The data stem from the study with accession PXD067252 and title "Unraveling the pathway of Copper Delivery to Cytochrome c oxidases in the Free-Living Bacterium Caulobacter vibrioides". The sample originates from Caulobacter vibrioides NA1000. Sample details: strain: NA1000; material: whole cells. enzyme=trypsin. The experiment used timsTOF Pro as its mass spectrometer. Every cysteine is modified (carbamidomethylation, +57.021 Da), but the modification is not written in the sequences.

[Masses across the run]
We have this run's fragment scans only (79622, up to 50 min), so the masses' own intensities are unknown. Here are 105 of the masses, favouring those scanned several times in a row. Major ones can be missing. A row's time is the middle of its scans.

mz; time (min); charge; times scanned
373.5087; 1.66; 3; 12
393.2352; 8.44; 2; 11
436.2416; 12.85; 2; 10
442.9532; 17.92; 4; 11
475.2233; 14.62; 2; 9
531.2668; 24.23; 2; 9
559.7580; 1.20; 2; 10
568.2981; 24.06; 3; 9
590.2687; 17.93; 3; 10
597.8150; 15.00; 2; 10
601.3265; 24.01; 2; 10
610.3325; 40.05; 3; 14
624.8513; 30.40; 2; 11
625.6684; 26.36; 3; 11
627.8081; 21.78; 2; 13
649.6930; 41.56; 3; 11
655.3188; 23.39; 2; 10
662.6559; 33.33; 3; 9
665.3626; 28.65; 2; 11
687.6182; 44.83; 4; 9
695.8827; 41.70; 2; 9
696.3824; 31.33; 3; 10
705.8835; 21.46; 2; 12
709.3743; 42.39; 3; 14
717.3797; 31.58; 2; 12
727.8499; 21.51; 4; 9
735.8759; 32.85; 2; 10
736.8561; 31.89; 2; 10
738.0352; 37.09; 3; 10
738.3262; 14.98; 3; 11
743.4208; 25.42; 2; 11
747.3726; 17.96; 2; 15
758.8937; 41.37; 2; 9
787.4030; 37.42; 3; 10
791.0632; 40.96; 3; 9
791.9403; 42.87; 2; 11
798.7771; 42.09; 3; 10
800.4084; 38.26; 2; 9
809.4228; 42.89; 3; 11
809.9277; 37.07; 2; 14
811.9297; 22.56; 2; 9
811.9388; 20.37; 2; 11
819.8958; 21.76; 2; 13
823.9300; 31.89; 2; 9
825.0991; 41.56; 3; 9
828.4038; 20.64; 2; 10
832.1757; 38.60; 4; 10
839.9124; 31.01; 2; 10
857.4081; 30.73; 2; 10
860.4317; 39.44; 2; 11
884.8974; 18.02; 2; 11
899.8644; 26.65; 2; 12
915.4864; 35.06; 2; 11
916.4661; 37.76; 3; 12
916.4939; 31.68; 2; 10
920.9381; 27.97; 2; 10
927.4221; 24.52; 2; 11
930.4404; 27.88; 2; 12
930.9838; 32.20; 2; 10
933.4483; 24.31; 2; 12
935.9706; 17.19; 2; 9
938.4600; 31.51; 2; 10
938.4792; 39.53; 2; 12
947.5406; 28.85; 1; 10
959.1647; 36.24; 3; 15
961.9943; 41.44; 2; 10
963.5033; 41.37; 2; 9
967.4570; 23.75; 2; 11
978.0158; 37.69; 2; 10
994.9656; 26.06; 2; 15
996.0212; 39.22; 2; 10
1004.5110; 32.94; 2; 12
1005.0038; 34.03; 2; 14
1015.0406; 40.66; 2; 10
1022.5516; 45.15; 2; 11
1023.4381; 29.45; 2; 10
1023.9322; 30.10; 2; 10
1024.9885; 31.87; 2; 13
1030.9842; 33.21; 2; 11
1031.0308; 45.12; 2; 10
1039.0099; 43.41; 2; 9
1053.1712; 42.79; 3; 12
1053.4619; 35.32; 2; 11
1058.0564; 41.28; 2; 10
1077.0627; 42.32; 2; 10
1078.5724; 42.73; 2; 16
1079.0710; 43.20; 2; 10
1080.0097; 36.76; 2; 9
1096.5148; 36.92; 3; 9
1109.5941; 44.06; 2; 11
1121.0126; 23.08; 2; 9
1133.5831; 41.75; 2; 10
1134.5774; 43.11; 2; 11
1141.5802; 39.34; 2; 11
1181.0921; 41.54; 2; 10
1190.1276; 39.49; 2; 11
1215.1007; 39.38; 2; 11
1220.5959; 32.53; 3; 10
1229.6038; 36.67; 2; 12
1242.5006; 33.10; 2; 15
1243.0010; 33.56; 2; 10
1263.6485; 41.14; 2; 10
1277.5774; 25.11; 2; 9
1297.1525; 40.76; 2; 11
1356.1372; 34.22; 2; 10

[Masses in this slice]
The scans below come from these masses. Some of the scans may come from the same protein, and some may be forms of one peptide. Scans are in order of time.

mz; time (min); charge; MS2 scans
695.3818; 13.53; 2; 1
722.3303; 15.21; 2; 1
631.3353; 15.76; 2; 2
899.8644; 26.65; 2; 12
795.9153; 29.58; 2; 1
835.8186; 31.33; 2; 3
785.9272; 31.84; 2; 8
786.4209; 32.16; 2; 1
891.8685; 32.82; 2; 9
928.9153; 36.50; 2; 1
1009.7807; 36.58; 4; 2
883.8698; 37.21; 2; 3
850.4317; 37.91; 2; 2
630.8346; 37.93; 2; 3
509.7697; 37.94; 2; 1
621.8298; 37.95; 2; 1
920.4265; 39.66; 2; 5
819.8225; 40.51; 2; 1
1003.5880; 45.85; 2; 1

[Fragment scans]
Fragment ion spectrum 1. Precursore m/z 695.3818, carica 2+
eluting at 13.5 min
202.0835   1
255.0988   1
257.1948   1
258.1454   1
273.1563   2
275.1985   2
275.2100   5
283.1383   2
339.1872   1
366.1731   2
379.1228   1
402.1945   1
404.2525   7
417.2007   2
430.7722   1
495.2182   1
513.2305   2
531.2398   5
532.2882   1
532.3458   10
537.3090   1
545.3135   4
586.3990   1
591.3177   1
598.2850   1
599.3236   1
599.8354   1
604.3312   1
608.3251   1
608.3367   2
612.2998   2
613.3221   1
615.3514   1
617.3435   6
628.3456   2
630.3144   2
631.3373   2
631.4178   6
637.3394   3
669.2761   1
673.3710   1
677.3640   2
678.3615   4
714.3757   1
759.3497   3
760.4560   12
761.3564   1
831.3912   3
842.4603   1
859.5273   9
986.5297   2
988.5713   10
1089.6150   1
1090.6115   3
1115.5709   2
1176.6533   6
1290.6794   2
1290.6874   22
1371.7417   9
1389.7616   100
Annotation: [(275.21, "y2"), (404.25, "y3"), (532.35, "y4"), (631.42, "y5"), (760.46, "y6"), (859.53, "y7"), (988.57, "y8"), (1089.62, "y9"), (545.31, "y9++"), (1176.65, "y10"), (617.34, "y11++"), (1290.69, "y12"), (402.19, "b5"), (531.24, "b6"), (630.31, "b7"), (759.35, "b8"), (986.53, "b10"), (1115.57, "b11"), (608.34, "y11-H2O++"), (637.34, "y12-NH3++"), (283.14, "b4-H2O"), (513.23, "b6-H2O"), (612.30, "b7-H2O"), (613.32, "b12-H2O++"), (1389.76, "precursor"), (202.08, "int. GGS"), (258.15, "int. KE"), (417.20, "int. STEV")]
Call: VGGSTEVEVKEKK - 99%

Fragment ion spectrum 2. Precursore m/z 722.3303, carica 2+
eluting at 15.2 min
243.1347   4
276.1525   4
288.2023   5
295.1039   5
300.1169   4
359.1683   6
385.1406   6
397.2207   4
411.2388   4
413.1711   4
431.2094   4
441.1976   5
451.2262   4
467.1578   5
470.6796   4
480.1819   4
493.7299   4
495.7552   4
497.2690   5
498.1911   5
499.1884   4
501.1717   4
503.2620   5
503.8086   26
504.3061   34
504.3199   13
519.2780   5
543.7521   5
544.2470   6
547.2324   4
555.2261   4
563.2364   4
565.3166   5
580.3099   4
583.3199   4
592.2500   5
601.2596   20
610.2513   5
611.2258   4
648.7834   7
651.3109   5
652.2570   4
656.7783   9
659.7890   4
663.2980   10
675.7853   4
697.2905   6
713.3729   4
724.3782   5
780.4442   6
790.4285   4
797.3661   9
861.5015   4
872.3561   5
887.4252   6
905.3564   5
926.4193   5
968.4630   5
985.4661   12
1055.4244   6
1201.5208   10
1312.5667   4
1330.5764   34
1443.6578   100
Annotation: [(276.15, "y2"), (519.28, "y4"), (797.37, "y6"), (985.47, "y8"), (543.75, "y9++"), (1201.52, "y10"), (601.26, "y10++"), (1330.58, "y11"), (243.13, "b2"), (592.25, "y10-H2O++"), (1312.57, "y11-H2O"), (656.78, "y11-H2O++"), (441.20, "b4-H2O"), (1443.66, "precursor")]
Call: IEDTTSDYDKEK - 99%

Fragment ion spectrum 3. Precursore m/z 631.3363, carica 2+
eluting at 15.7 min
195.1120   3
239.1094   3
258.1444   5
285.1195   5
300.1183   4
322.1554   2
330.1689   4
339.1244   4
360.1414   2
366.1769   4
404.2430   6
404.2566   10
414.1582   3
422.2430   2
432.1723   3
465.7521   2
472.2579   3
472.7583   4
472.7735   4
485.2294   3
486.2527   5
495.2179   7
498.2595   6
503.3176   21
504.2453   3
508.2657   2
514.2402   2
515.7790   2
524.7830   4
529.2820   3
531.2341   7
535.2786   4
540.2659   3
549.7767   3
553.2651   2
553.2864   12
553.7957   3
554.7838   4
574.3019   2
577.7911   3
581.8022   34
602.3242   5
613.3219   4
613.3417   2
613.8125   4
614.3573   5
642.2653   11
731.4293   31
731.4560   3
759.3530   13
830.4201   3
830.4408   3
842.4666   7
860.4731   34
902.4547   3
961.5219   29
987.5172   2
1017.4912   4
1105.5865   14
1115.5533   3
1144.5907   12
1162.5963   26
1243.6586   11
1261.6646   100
Compared with scan 1, the neutral mass is about 128.09 Da lighter. The peaks in common include that scan's b6, b8 and b11. Moved by the same mass: that scan's y4 to 404.26 (y3 here), y5 to 503.32 (y4 here), y7 to 731.43 (y6 here), y8 to 860.47 (y7 here), y9 to 961.52 (y8 here).
Annotation: [(404.26, "y3"), (503.32, "y4"), (731.43, "y6"), (860.47, "y7"), (961.52, "y8"), (524.78, "y9++"), (1105.59, "y10"), (553.29, "y10++"), (1162.60, "y11"), (581.80, "y11++"), (531.23, "b6"), (759.35, "b8"), (1115.55, "b11"), (258.14, "y2-H2O"), (614.36, "y5-H2O"), (842.47, "y7-H2O"), (472.26, "y8-H2O++"), (472.76, "y8-NH3++"), (515.78, "y9-H2O++"), (1144.59, "y11-H2O"), (549.78, "b11-NH3++"), (1261.66, "precursor"), (330.17, "int. TEV"), (486.25, "int. EVKE")]
Call: VGGSTEVEVKEK - 99%

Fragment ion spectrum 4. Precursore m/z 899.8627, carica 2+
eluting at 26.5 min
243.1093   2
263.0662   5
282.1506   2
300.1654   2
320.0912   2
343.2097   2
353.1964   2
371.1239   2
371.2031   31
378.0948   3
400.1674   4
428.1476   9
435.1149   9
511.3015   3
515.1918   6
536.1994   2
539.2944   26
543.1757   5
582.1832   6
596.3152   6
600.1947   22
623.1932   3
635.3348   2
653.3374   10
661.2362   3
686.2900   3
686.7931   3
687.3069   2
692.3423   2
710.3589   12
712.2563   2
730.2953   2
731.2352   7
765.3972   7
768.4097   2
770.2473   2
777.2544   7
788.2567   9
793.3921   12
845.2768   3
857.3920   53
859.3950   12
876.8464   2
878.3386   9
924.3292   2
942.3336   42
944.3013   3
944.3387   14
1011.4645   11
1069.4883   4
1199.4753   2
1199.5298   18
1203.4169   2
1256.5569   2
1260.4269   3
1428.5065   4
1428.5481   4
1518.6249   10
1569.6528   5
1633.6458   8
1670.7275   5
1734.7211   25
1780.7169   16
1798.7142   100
Annotation: [(428.15, "y3"), (543.18, "y4"), (600.19, "y5"), (731.24, "y6"), (788.26, "y7"), (845.28, "y8"), (942.33, "y9"), (1203.42, "y12"), (1260.43, "y13"), (1428.51, "y15"), (300.17, "b4"), (371.20, "b5"), (539.29, "b7"), (596.32, "b8"), (653.34, "b9"), (710.36, "b10"), (857.39, "b11"), (1011.46, "b13"), (1199.53, "b15"), (1256.56, "b16"), (686.29, "b17++"), (1518.62, "b18"), (1633.65, "b19"), (536.20, "y5-CH4SO"), (582.18, "y5-H2O"), (770.25, "y7-H2O"), (878.34, "y9-CH4SO"), (924.33, "y9-H2O"), (282.15, "b4-H2O"), (353.20, "b5-H2O"), (692.34, "b10-H2O"), (793.39, "b11-CH4SO"), (343.21, "a5"), (511.30, "a7"), (1798.71, "precursor"), (243.11, "int. GGGA"), (320.09, "int. GDM[Oxidation]"), (378.09, "int. DM[Oxidation]D"), (400.17, "int. PGGMG"), (435.11, "int. GDM[Oxidation]D"), (515.19, "int. PGGMGD"), (686.79, "b17++ isotope")]
Call: KGGGAPAGGGM[Oxidation]PGGMGDM[Oxidation]DF - 99%

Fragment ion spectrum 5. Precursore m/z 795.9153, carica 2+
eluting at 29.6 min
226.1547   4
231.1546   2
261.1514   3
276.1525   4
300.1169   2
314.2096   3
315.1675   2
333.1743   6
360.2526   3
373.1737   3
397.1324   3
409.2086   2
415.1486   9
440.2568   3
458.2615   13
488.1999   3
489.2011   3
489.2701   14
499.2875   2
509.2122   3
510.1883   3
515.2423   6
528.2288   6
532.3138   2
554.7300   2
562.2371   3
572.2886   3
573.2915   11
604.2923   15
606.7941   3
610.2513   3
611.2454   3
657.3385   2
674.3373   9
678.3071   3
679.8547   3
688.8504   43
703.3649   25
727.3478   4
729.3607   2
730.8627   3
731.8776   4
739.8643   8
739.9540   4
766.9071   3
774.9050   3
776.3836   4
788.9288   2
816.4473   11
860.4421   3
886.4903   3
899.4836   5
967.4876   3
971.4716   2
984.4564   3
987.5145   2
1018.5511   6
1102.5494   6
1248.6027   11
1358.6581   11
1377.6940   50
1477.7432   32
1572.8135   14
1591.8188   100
Annotation: [(276.15, "y2"), (333.17, "y3"), (489.27, "y5"), (604.29, "y6"), (703.36, "y7"), (816.45, "y8"), (1018.55, "y10"), (1248.60, "y12"), (688.85, "y13++"), (1477.74, "y14"), (458.26, "b4"), (573.29, "b5"), (674.34, "b6"), (1102.55, "b10"), (315.17, "y3-H2O"), (899.48, "y9-H2O"), (1358.66, "y13-H2O"), (679.85, "y13-H2O++"), (730.86, "y14-NH3++"), (440.26, "b4-H2O"), (314.21, "int. TIV")]
Call: ITKDDTTIVDGVGEK - 99%

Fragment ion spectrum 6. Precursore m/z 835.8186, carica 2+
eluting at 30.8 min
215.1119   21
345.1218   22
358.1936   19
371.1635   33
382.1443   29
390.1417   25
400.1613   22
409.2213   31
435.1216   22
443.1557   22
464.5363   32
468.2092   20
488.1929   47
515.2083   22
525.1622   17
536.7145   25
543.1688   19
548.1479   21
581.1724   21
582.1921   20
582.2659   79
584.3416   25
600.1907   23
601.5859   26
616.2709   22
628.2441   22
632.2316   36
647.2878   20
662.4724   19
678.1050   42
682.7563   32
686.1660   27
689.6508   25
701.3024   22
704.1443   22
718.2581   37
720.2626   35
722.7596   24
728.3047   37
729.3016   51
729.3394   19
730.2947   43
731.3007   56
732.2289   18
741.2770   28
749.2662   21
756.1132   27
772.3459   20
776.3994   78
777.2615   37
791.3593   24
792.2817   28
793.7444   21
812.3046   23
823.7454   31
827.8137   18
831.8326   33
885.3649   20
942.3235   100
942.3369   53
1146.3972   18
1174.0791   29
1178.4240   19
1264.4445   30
Compared with scan 4, this peptide measures about 128.09 Da lighter. The peaks in common include that scan's y9. Moved by the same mass: that scan's b10 to 582.27 (b9 here), b11 to 729.30 (b10 here).
Annotation: [(942.34, "y9"), (1146.40, "y11"), (582.27, "b9"), (729.30, "b10"), (525.16, "y4-H2O"), (582.19, "y5-H2O"), (701.30, "a10")]
Call: GGGAPAGGGM[Oxidation]PGGMGDM[Oxidation]DF - 85%

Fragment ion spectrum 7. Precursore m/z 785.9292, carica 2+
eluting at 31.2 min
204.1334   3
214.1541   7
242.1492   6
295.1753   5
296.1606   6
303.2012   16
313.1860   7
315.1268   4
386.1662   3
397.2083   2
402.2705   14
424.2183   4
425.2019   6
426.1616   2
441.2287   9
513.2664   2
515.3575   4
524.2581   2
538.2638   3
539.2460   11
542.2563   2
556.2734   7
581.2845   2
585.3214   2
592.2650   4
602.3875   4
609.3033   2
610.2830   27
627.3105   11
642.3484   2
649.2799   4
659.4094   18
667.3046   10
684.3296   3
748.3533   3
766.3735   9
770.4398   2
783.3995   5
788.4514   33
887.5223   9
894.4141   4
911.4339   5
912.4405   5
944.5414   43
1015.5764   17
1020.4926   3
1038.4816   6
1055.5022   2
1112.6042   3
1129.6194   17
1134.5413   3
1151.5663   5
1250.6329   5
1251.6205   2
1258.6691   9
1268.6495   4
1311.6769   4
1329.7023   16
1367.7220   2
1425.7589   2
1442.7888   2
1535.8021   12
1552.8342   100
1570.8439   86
Annotation: [(204.13, "y2"), (303.20, "y3"), (402.27, "y4"), (515.36, "y5"), (602.39, "y6"), (659.41, "y7"), (788.45, "y8"), (887.52, "y9"), (944.54, "y10"), (1015.58, "y11"), (1129.62, "y12"), (1258.67, "y13"), (1329.70, "y14"), (1442.79, "y15"), (242.15, "b2"), (313.19, "b3"), (556.27, "b5"), (627.31, "b6"), (684.33, "b7"), (783.40, "b8"), (912.44, "b9"), (1268.65, "b13"), (1367.72, "b14"), (770.44, "y8-H2O"), (1112.60, "y12-NH3"), (1311.68, "y14-H2O"), (1425.76, "y15-NH3"), (295.18, "b3-H2O"), (296.16, "b3-NH3"), (424.22, "b4-H2O"), (425.20, "b4-NH3"), (538.26, "b5-H2O"), (539.25, "b5-NH3"), (609.30, "b6-H2O"), (610.28, "b6-NH3"), (667.30, "b7-NH3"), (766.37, "b8-NH3"), (1038.48, "b11-H2O"), (1151.57, "b12-H2O"), (1250.63, "b13-H2O"), (1251.62, "b13-NH3"), (214.15, "a2"), (1570.84, "precursor"), (386.17, "int. AENA")]
Call: QIAENAGVEGSIVVGK - 99%

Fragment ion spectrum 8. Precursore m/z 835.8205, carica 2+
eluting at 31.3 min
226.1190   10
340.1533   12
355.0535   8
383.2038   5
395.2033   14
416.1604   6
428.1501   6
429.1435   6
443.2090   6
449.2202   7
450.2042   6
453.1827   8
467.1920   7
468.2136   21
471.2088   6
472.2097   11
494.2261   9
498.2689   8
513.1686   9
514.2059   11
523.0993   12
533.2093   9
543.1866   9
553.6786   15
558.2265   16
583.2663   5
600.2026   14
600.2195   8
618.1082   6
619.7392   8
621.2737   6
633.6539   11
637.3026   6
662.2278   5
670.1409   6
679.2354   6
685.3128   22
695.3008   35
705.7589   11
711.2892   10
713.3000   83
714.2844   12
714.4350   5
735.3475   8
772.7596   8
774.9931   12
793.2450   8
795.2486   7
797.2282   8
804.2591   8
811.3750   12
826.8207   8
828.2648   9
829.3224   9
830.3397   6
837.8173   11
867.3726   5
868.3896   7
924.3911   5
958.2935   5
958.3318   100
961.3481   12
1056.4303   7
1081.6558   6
Annotation: [(428.15, "y3"), (600.20, "y5"), (804.26, "y7"), (958.33, "y9"), (468.21, "b7"), (713.30, "b10"), (867.37, "b12"), (924.39, "b13"), (450.20, "b7-H2O"), (695.30, "b10-H2O"), (685.31, "a10"), (826.82, "precursor-H2O++"), (226.12, "int. GAP"), (416.16, "int. PGGM[Oxidation]G")]
Call: GGGAPAGGGMPGGM[Oxidation]GDM[Oxidation]DF - 90%

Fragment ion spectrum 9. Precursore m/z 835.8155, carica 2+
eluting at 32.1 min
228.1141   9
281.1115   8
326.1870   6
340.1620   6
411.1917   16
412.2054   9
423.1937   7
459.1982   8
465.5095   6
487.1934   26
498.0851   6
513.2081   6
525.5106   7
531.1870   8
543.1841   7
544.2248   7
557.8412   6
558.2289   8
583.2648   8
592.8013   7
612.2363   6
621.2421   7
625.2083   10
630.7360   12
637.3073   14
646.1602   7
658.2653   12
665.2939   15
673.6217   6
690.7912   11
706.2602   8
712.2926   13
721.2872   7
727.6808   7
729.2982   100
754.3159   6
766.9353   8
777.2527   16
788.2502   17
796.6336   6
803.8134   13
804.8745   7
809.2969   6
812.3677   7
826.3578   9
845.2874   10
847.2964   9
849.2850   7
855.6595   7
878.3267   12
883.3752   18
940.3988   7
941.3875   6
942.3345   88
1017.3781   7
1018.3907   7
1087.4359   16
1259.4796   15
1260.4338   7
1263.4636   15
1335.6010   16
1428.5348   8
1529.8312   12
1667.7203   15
Against scan 4, this peptide measures about 128.09 Da lighter. Shared peaks include that scan's y7, y8, y9, y13 and y15. Shifted by that mass: scan 4's b7 to 411.19 (b6 here), b11 to 729.30 (b10 here), b13 to 883.38 (b12 here).
Annotation: [(281.11, "y2"), (788.25, "y7"), (845.29, "y8"), (942.33, "y9"), (1260.43, "y13"), (1428.53, "y15"), (340.16, "b5"), (411.19, "b6"), (729.30, "b10"), (826.36, "b11"), (883.38, "b12"), (940.40, "b13"), (1087.44, "b14"), (1259.48, "b16"), (803.81, "precursor-CH4SO++"), (531.19, "int. PGGM[Oxidation]GD")]
Call: GGGAPAGGGM[Oxidation]PGGM[Oxidation]GDMDF - 98%

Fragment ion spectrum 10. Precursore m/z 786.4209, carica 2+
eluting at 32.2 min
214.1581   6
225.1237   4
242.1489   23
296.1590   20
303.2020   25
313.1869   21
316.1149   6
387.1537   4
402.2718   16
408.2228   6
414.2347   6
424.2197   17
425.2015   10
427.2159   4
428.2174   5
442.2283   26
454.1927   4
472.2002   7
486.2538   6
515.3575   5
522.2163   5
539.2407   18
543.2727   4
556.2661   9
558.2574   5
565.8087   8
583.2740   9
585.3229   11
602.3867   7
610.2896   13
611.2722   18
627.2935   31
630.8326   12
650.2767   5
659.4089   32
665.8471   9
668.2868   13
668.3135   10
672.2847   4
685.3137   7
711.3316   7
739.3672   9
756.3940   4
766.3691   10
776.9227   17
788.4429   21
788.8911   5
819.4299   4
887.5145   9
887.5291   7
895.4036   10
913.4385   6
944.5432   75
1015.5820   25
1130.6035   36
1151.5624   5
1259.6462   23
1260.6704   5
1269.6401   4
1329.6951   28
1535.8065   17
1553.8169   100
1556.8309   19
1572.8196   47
Relative to scan 7, this peptide measures about 0.98 Da heavier. Recurring here: that scan's y4, y5, y6, y7, y8, y9, y10 and y11. Shifted by that mass: scan 7's b7 to 685.31, b9 to 913.44, b13 to 1269.64, y12 to 1130.60, y13 to 1259.65.
Annotation: [(303.20, "y3"), (402.27, "y4"), (515.36, "y5"), (602.39, "y6"), (659.41, "y7"), (788.44, "y8"), (887.51, "y9"), (944.54, "y10"), (1015.58, "y11"), (1130.60, "y12"), (565.81, "y12++"), (1259.65, "y13"), (665.85, "y14++"), (242.15, "b2"), (313.19, "b3"), (442.23, "b4"), (685.31, "b7"), (913.44, "b9"), (1269.64, "b13"), (225.12, "b2-NH3"), (296.16, "b3-NH3"), (424.22, "b4-H2O"), (425.20, "b4-NH3"), (539.24, "b5-H2O"), (610.29, "b6-H2O"), (611.27, "b6-NH3"), (668.29, "b7-NH3"), (766.37, "b8-H2O"), (895.40, "b9-H2O"), (214.16, "a2"), (414.23, "a4"), (316.11, "int. AEN[Deamidated]"), (387.15, "int. AEN[Deamidated]A")]
Call: QIAEN[Deamidated]AGVEGSIVVGK - 99%

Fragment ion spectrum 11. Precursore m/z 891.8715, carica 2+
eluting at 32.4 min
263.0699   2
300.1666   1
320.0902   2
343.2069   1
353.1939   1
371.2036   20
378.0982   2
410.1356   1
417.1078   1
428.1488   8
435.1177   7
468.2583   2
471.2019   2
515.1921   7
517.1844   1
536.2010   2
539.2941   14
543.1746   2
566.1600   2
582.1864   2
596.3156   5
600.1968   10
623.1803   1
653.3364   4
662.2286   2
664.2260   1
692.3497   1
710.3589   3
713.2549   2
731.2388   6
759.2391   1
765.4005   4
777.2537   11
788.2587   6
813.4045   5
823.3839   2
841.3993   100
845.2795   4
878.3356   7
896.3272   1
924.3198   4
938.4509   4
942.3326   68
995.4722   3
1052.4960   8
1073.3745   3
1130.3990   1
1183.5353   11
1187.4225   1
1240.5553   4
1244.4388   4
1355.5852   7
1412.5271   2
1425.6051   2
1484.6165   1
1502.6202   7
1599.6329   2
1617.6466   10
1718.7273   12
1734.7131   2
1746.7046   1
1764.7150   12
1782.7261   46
Against scan 4, the neutral mass is about 15.98 Da lighter. Recurring here: that scan's b10, y3, y4, y5, y6, y7, y8 and y9. Moved by the same mass: scan 4's b11 to 841.40, b13 to 995.47, b15 to 1183.54, b16 to 1240.56, b18 to 1502.62.
Annotation: [(428.15, "y3"), (543.17, "y4"), (600.20, "y5"), (731.24, "y6"), (788.26, "y7"), (845.28, "y8"), (942.33, "y9"), (1073.37, "y10"), (1130.40, "y11"), (1187.42, "y12"), (1244.44, "y13"), (1412.53, "y15"), (300.17, "b4"), (371.20, "b5"), (468.26, "b6"), (539.29, "b7"), (596.32, "b8"), (653.34, "b9"), (710.36, "b10"), (841.40, "b11"), (938.45, "b12"), (995.47, "b13"), (1052.50, "b14"), (1183.54, "b15"), (1240.56, "b16"), (1355.59, "b17"), (1502.62, "b18"), (1617.65, "b19"), (410.14, "y3-H2O"), (536.20, "y5-CH4SO"), (582.19, "y5-H2O"), (878.34, "y9-CH4SO"), (924.32, "y9-H2O"), (353.19, "b5-H2O"), (692.35, "b10-H2O"), (823.38, "b11-H2O"), (1484.62, "b18-H2O"), (1599.63, "b19-H2O"), (343.21, "a5"), (813.40, "a11"), (1782.73, "precursor"), (263.07, "int. DM[Oxidation]"), (320.09, "int. GDM[Oxidation]"), (378.10, "int. DM[Oxidation]D"), (435.12, "int. GDM[Oxidation]D"), (471.20, "int. PAGGGM"), (515.19, "int. PGGMGD")]
Call: KGGGAPAGGGMPGGMGDM[Oxidation]DF - 99%

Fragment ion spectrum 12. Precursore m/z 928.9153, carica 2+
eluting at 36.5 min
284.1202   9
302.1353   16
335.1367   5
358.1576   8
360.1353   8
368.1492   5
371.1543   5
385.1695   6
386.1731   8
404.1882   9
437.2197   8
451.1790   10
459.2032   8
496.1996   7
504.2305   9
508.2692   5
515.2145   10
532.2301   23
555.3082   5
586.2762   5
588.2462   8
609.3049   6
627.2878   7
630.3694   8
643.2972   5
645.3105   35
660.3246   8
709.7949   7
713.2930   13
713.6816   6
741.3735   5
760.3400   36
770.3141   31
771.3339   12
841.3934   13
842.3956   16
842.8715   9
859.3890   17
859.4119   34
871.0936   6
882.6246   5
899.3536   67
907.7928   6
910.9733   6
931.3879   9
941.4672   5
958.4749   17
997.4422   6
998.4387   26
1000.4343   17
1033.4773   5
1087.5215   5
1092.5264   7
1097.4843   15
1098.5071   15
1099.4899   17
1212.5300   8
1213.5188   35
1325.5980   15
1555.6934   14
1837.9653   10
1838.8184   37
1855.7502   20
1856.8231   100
Annotation: [(437.22, "y3"), (713.29, "y5"), (770.31, "y6"), (899.35, "y7"), (998.44, "y8"), (1097.48, "y9"), (1212.53, "y10"), (1325.60, "y11"), (1555.69, "y13"), (842.87, "y14++"), (302.14, "b3"), (532.23, "b5"), (645.31, "b6"), (760.34, "b7"), (859.41, "b8"), (958.47, "b9"), (1087.52, "b10"), (284.12, "b3-H2O"), (385.17, "b4-H2O"), (627.29, "b6-H2O"), (841.39, "b8-H2O"), (504.23, "a5"), (1856.82, "precursor")]
Call: TAETELDVVEGM[Oxidation]Q[Deamidated]FDR - 98%

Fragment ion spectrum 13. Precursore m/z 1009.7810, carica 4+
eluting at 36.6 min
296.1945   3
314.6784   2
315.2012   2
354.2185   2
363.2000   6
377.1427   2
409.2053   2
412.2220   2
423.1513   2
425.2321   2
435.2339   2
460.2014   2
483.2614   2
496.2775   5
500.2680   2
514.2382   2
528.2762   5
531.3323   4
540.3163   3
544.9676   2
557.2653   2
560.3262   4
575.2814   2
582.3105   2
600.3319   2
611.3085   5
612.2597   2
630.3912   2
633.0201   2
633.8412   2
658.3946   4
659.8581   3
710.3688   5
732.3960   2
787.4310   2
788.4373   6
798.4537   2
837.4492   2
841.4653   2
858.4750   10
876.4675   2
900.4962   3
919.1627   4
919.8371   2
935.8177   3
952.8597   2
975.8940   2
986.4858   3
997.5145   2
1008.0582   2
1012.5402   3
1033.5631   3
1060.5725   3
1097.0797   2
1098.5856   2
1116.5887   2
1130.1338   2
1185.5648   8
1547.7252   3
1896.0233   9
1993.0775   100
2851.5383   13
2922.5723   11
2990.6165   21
Annotation: -
Call: no reliable match
Some peaks fit a peptide that may have been co-isolated: AVEVETVEQEAPPPAPVVEAPPPAPAPVAETKPAEPQAPK, 4+, precursor 1009.53. Ions: y3 315.20, y5 540.32, y8 837.45, b11 1185.56, y19 1896.02, y20 1993.08

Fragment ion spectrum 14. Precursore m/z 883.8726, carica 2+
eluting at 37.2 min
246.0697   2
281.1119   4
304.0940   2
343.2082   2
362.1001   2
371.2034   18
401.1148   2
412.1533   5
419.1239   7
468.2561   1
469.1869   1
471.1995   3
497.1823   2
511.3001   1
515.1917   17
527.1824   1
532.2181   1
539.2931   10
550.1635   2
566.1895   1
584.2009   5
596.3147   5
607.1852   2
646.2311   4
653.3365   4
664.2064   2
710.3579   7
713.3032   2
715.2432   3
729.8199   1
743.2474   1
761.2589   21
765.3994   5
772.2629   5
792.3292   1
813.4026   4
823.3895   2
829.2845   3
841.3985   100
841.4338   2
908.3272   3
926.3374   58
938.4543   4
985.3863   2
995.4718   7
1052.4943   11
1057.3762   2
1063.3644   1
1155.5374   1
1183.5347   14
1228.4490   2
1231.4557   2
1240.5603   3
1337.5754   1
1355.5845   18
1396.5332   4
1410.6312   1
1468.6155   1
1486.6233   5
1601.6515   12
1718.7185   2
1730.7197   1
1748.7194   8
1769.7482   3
Relative to scan 11, the neutral mass is about 16.00 Da lighter. The peaks in common include scan 11's b10, b11, b12, b13, b14, b15, b16 and b17. Moved by the same mass: that scan's b18 to 1486.62, b19 to 1601.65, y3 to 412.15, y4 to 527.18, y5 to 584.20.
Annotation: [(281.11, "y2"), (412.15, "y3"), (527.18, "y4"), (584.20, "y5"), (715.24, "y6"), (772.26, "y7"), (829.28, "y8"), (926.34, "y9"), (1057.38, "y10"), (1228.45, "y13"), (1396.53, "y15"), (371.20, "b5"), (468.26, "b6"), (539.29, "b7"), (596.31, "b8"), (653.34, "b9"), (710.36, "b10"), (841.40, "b11"), (938.45, "b12"), (995.47, "b13"), (1052.49, "b14"), (1183.53, "b15"), (1240.56, "b16"), (1355.58, "b17"), (1486.62, "b18"), (1601.65, "b19"), (566.19, "y5-H2O"), (908.33, "y9-H2O"), (823.39, "b11-H2O"), (1337.58, "b17-H2O"), (1468.62, "b18-H2O"), (792.33, "b19-H2O++"), (343.21, "a5"), (511.30, "a7"), (813.40, "a11"), (1155.54, "a15"), (304.09, "int. MGD"), (362.10, "int. DMD"), (419.12, "int. GDMD"), (471.20, "int. PAGGGM"), (515.19, "int. PGGMGD")]
Call: KGGGAPAGGGMPGGMGDMDF - 99%

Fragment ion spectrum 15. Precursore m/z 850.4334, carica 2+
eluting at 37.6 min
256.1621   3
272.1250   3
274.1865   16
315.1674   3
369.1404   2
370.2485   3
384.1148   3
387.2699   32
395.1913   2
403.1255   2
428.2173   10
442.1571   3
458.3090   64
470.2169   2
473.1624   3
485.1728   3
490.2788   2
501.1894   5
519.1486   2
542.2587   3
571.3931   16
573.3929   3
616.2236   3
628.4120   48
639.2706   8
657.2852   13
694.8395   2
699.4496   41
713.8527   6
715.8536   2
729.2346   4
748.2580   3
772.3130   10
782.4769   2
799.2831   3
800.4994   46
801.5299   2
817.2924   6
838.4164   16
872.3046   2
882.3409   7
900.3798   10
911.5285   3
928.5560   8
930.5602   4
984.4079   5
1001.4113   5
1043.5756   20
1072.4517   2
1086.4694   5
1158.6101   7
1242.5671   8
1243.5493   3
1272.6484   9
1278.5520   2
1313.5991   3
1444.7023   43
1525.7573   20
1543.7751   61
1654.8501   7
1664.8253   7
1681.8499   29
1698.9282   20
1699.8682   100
Annotation: [(274.19, "y2"), (387.27, "y3"), (458.31, "y4"), (571.39, "y5"), (628.41, "y6"), (699.45, "y7"), (800.50, "y8"), (928.56, "y9"), (1043.58, "y10"), (1158.61, "y11"), (1272.65, "y12"), (1444.70, "y14"), (1543.78, "y15"), (256.16, "b3"), (428.22, "b5"), (542.26, "b6"), (657.29, "b7"), (772.31, "b8"), (900.38, "b9"), (1001.41, "b10"), (1072.45, "b11"), (1242.57, "b13"), (1313.60, "b14"), (1525.76, "b16"), (370.25, "y3-NH3"), (782.48, "y8-H2O"), (911.53, "y9-NH3"), (713.85, "y14-H2O++"), (639.27, "b7-H2O"), (984.41, "b10-NH3"), (1699.87, "precursor"), (272.13, "int. VGD"), (473.16, "int. NDDQ")]
Call: GVVGDNDDQTAGIAIVR - 99%

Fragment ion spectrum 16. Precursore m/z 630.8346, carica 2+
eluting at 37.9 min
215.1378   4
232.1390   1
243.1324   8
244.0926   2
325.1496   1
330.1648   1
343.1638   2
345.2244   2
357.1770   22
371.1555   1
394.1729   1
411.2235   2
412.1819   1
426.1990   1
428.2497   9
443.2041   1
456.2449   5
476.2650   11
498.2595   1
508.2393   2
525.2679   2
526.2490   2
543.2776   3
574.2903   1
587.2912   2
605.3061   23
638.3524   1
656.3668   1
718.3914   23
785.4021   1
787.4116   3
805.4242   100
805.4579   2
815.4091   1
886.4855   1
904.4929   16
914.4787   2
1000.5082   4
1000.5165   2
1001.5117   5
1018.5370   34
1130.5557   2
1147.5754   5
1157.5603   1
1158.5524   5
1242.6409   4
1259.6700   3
Annotation: [(232.14, "y2"), (345.22, "y3"), (476.27, "y4"), (605.31, "y5"), (718.39, "y6"), (805.42, "y7"), (904.49, "y8"), (1018.54, "y9"), (1147.58, "y10"), (574.29, "y10++"), (243.13, "b2"), (357.18, "b3"), (456.24, "b4"), (543.28, "b5"), (656.37, "b6"), (785.40, "b7"), (587.29, "y5-H2O"), (787.41, "y7-H2O"), (886.49, "y8-H2O"), (1000.52, "y9-H2O"), (1001.51, "y9-NH3"), (1130.56, "y10-NH3"), (525.27, "b5-H2O"), (526.25, "b5-NH3"), (638.35, "b6-H2O"), (215.14, "a2"), (428.25, "a4"), (244.09, "int. EN"), (325.15, "int. ENV-H2O"), (330.16, "int. SLE"), (343.16, "int. ENV")]
Call: LENVSLEMLGR - 99%

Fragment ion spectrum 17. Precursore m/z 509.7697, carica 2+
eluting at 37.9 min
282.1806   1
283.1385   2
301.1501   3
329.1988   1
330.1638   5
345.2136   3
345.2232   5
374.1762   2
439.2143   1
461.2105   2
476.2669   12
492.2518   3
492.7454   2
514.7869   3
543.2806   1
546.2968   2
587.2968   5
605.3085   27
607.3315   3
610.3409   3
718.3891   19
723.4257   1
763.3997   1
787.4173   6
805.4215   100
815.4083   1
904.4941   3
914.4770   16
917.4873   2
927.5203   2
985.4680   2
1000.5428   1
Against scan 16, this peptide measures about 242.13 Da lighter. Shared peaks include scan 16's y3, y4, y5, y6, y7 and y8. Shifted by that mass: that scan's b5 to 301.15 (b3 here), b7 to 543.28 (b5 here).
Annotation: [(345.22, "y3"), (476.27, "y4"), (605.31, "y5"), (718.39, "y6"), (805.42, "y7"), (904.49, "y8"), (301.15, "b3"), (543.28, "b5"), (787.42, "b7"), (587.30, "y5-H2O"), (283.14, "b3-H2O"), (330.16, "int. SLE"), (374.18, "int. LEM"), (461.21, "int. SLEM")]
Call: NVSLEMLGR - 99%

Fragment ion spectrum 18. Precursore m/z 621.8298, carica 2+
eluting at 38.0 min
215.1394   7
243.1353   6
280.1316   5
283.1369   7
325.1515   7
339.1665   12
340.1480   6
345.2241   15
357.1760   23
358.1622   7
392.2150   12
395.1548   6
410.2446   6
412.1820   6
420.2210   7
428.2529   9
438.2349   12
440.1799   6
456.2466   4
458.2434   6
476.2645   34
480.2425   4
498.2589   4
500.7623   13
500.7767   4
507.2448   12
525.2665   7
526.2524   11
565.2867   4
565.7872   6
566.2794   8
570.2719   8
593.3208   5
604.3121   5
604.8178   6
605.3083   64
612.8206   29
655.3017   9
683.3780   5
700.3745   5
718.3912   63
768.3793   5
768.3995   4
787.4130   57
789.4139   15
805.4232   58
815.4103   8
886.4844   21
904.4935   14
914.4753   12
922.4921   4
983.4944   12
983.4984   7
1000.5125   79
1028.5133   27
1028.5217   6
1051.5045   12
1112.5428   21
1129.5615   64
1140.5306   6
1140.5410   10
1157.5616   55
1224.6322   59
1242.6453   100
Against scan 16, this peptide measures about 18.01 Da lighter. Recurring here: that scan's b2, b3, b4, y3, y4, y5 and y6. Moved by the same mass: that scan's b5 to 525.27, y7 to 787.41, y8 to 886.48, y9 to 1000.51, y10 to 1129.56.
Annotation: [(345.22, "y3"), (476.26, "y4"), (605.31, "y5"), (718.39, "y6"), (787.41, "y7"), (886.48, "y8"), (1000.51, "y9"), (500.76, "y9++"), (1129.56, "y10"), (565.29, "y10++"), (243.14, "b2"), (357.18, "b3"), (456.25, "b4"), (525.27, "b5"), (700.37, "y6-H2O"), (983.50, "y9-NH3"), (1112.54, "y10-NH3"), (339.17, "b3-H2O"), (340.15, "b3-NH3"), (438.23, "b4-H2O"), (1051.50, "b10-NH3"), (215.14, "a2"), (428.25, "a4"), (612.82, "precursor-H2O++"), (1242.65, "precursor"), (412.18, "int. ENVS[Dehydrated]")]
Call: LENVS[Dehydrated]LEMLGR - 80%

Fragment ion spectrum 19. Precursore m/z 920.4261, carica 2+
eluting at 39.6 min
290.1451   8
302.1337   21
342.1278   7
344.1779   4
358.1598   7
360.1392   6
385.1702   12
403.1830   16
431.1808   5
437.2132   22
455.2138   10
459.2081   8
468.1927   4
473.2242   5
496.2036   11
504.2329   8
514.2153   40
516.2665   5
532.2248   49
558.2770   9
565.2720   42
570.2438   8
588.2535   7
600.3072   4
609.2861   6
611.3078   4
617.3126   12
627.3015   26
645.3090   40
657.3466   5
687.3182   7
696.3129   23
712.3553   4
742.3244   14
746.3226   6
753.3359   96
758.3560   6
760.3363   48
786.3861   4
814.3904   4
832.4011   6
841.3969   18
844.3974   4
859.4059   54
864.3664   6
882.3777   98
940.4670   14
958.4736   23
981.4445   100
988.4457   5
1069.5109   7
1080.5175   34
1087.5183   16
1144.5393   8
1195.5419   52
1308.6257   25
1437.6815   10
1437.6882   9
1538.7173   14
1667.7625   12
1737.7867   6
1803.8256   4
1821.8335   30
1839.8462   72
Compared with scan 12, the neutral mass is about 16.98 Da lighter. Shared peaks include scan 12's b3, b5, b6, b7, b8, b9, b10 and y3. Shifted by that mass: that scan's y5 to 696.31, y6 to 753.34, y7 to 882.38, y8 to 981.44, y9 to 1080.52.
Annotation: [(290.15, "y2"), (437.21, "y3"), (565.27, "y4"), (696.31, "y5"), (753.34, "y6"), (882.38, "y7"), (981.44, "y8"), (1080.52, "y9"), (1195.54, "y10"), (1308.63, "y11"), (1437.68, "y12"), (1538.72, "y13"), (1667.76, "y14"), (302.13, "b3"), (403.18, "b4"), (532.22, "b5"), (645.31, "b6"), (760.34, "b7"), (859.41, "b8"), (958.47, "b9"), (1087.52, "b10"), (1144.54, "b11"), (864.37, "y7-H2O"), (385.17, "b4-H2O"), (514.22, "b5-H2O"), (627.30, "b6-H2O"), (742.32, "b7-H2O"), (841.40, "b8-H2O"), (940.47, "b9-H2O"), (1069.51, "b10-H2O"), (504.23, "a5"), (617.31, "a6"), (1839.85, "precursor"), (342.13, "int. ETE-H2O"), (358.16, "int. ELD"), (360.14, "int. ETE"), (431.18, "int. AETE"), (459.21, "int. TELD"), (473.22, "int. ETEL")]
Call: TAETELDVVEGMQFDR - 99%

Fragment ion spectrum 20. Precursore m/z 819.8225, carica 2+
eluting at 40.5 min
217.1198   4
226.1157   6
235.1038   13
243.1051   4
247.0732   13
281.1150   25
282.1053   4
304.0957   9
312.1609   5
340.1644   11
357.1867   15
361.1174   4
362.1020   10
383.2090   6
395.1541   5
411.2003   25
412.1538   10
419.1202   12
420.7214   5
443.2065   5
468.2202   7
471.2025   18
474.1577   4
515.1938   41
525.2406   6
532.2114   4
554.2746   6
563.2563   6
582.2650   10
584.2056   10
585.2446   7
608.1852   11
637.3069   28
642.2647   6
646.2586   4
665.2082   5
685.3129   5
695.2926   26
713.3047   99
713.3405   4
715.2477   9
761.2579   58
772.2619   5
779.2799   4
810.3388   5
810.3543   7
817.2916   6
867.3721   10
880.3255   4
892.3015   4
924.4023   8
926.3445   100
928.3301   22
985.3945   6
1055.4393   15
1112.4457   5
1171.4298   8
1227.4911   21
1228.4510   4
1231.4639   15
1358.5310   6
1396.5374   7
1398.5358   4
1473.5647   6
Against scan 9, the neutral mass is about 31.99 Da lighter. Recurring here: that scan's b5, b6 and y2. Moved by the same mass: scan 9's b14 to 1055.44, b16 to 1227.49, y13 to 1228.45, y15 to 1396.54.
Annotation: [(281.12, "y2"), (412.15, "y3"), (584.21, "y5"), (715.25, "y6"), (772.26, "y7"), (926.34, "y9"), (1171.43, "y12"), (1228.45, "y13"), (1396.54, "y15"), (243.11, "b4"), (340.16, "b5"), (411.20, "b6"), (468.22, "b7"), (525.24, "b8"), (582.27, "b9"), (713.30, "b10"), (810.35, "b11"), (867.37, "b12"), (924.40, "b13"), (1055.44, "b14"), (1112.45, "b15"), (1227.49, "b16"), (1358.53, "b17"), (1473.56, "b18"), (695.29, "b10-H2O"), (685.31, "a10"), (247.07, "int. DM"), (304.10, "int. MGD"), (361.12, "int. GMGD"), (362.10, "int. DMD"), (471.20, "int. PAGGGM"), (515.19, "int. PGGMGD")]
Call: GGGAPAGGGMPGGMGDMDF - 99%

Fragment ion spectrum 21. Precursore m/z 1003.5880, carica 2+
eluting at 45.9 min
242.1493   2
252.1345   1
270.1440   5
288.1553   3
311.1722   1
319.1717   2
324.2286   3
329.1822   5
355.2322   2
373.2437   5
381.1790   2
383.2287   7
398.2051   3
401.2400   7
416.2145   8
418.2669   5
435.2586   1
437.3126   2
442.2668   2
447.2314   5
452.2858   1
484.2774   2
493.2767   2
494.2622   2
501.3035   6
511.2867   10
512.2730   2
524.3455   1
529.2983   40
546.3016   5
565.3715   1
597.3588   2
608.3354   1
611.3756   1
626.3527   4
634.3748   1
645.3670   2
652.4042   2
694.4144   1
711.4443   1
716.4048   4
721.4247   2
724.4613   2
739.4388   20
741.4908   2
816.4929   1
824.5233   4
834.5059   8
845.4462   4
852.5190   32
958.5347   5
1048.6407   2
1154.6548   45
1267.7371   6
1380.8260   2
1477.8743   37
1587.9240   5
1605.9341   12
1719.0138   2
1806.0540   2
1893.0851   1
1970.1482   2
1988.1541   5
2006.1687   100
Annotation: [(319.17, "y3"), (447.23, "y4"), (546.30, "y5"), (645.37, "y6"), (716.40, "y7"), (845.45, "y8"), (958.53, "y9"), (1154.65, "y11"), (1267.74, "y12"), (634.37, "y12++"), (1380.83, "y13"), (1477.87, "y14"), (1605.93, "y15"), (1719.01, "y16"), (1806.05, "y17"), (1893.09, "y18"), (288.16, "b3"), (401.24, "b4"), (529.30, "b5"), (626.35, "b6"), (739.44, "b7"), (852.52, "b8"), (1048.64, "b10"), (1587.92, "y15-H2O"), (270.14, "b3-H2O"), (383.23, "b4-H2O"), (511.29, "b5-H2O"), (512.27, "b5-NH3"), (608.34, "b6-H2O"), (721.42, "b7-H2O"), (834.51, "b8-H2O"), (373.24, "a4"), (501.30, "a5"), (711.44, "a7"), (824.52, "a8"), (2006.17, "precursor"), (242.15, "int. LQ"), (311.17, "int. SLQ-H2O"), (324.23, "int. PLL"), (329.18, "int. SLQ"), (416.21, "int. SSLQ"), (452.29, "int. LQPL")]
Call: LSSLQPLLPVLEAVVQSGR - 99%

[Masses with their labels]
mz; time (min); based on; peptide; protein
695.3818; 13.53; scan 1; VGGSTEVEVKEKK; groEL
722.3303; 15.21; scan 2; IEDTTSDYDKEK; groEL
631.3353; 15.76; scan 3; VGGSTEVEVKEK; groEL
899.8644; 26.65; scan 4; KGGGAPAGGGM[Oxidation]PGGMGDM[Oxidation]DF; groEL
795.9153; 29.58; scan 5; ITKDDTTIVDGVGEK; groEL
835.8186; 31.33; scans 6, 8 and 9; GGGAPAGGGM[Oxidation]PGGM[Oxidation]GDMDF; groEL
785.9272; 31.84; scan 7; QIAENAGVEGSIVVGK; groEL
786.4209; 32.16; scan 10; QIAEN[Deamidated]AGVEGSIVVGK; groEL
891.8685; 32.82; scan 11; KGGGAPAGGGMPGGMGDM[Oxidation]DF; groEL
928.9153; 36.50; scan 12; TAETELDVVEGM[Oxidation]Q[Deamidated]FDR; groEL
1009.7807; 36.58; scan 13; not assigned; -
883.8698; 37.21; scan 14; KGGGAPAGGGMPGGMGDMDF; groEL
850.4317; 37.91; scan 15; GVVGDNDDQTAGIAIVR; groEL
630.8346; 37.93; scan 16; LENVSLEMLGR; groEL
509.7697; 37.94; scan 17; NVSLEMLGR; groEL
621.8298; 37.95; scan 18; LENVS[Dehydrated]LEMLGR (uncertain); groEL, if the peptide is right
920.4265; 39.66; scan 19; TAETELDVVEGMQFDR; groEL
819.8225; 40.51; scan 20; GGGAPAGGGMPGGMGDMDF; groEL
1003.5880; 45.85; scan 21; LSSLQPLLPVLEAVVQSGR; groEL

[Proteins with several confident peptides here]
- Scans 1, 2, 3, 4, 5, 6, 7, 8, 9, 10, 11, 12, 14, 15, 16, 17, 19, 20 and 21: 12 peptides of Chaperonin GroEL (groEL, B8H163). These scans cover residues 182-197, 227-245, 309-319, 325-339, 353-364, 381-393, 428-444, 453-468 and 528-547 of its 547 residues. Scan 18 may belong here too.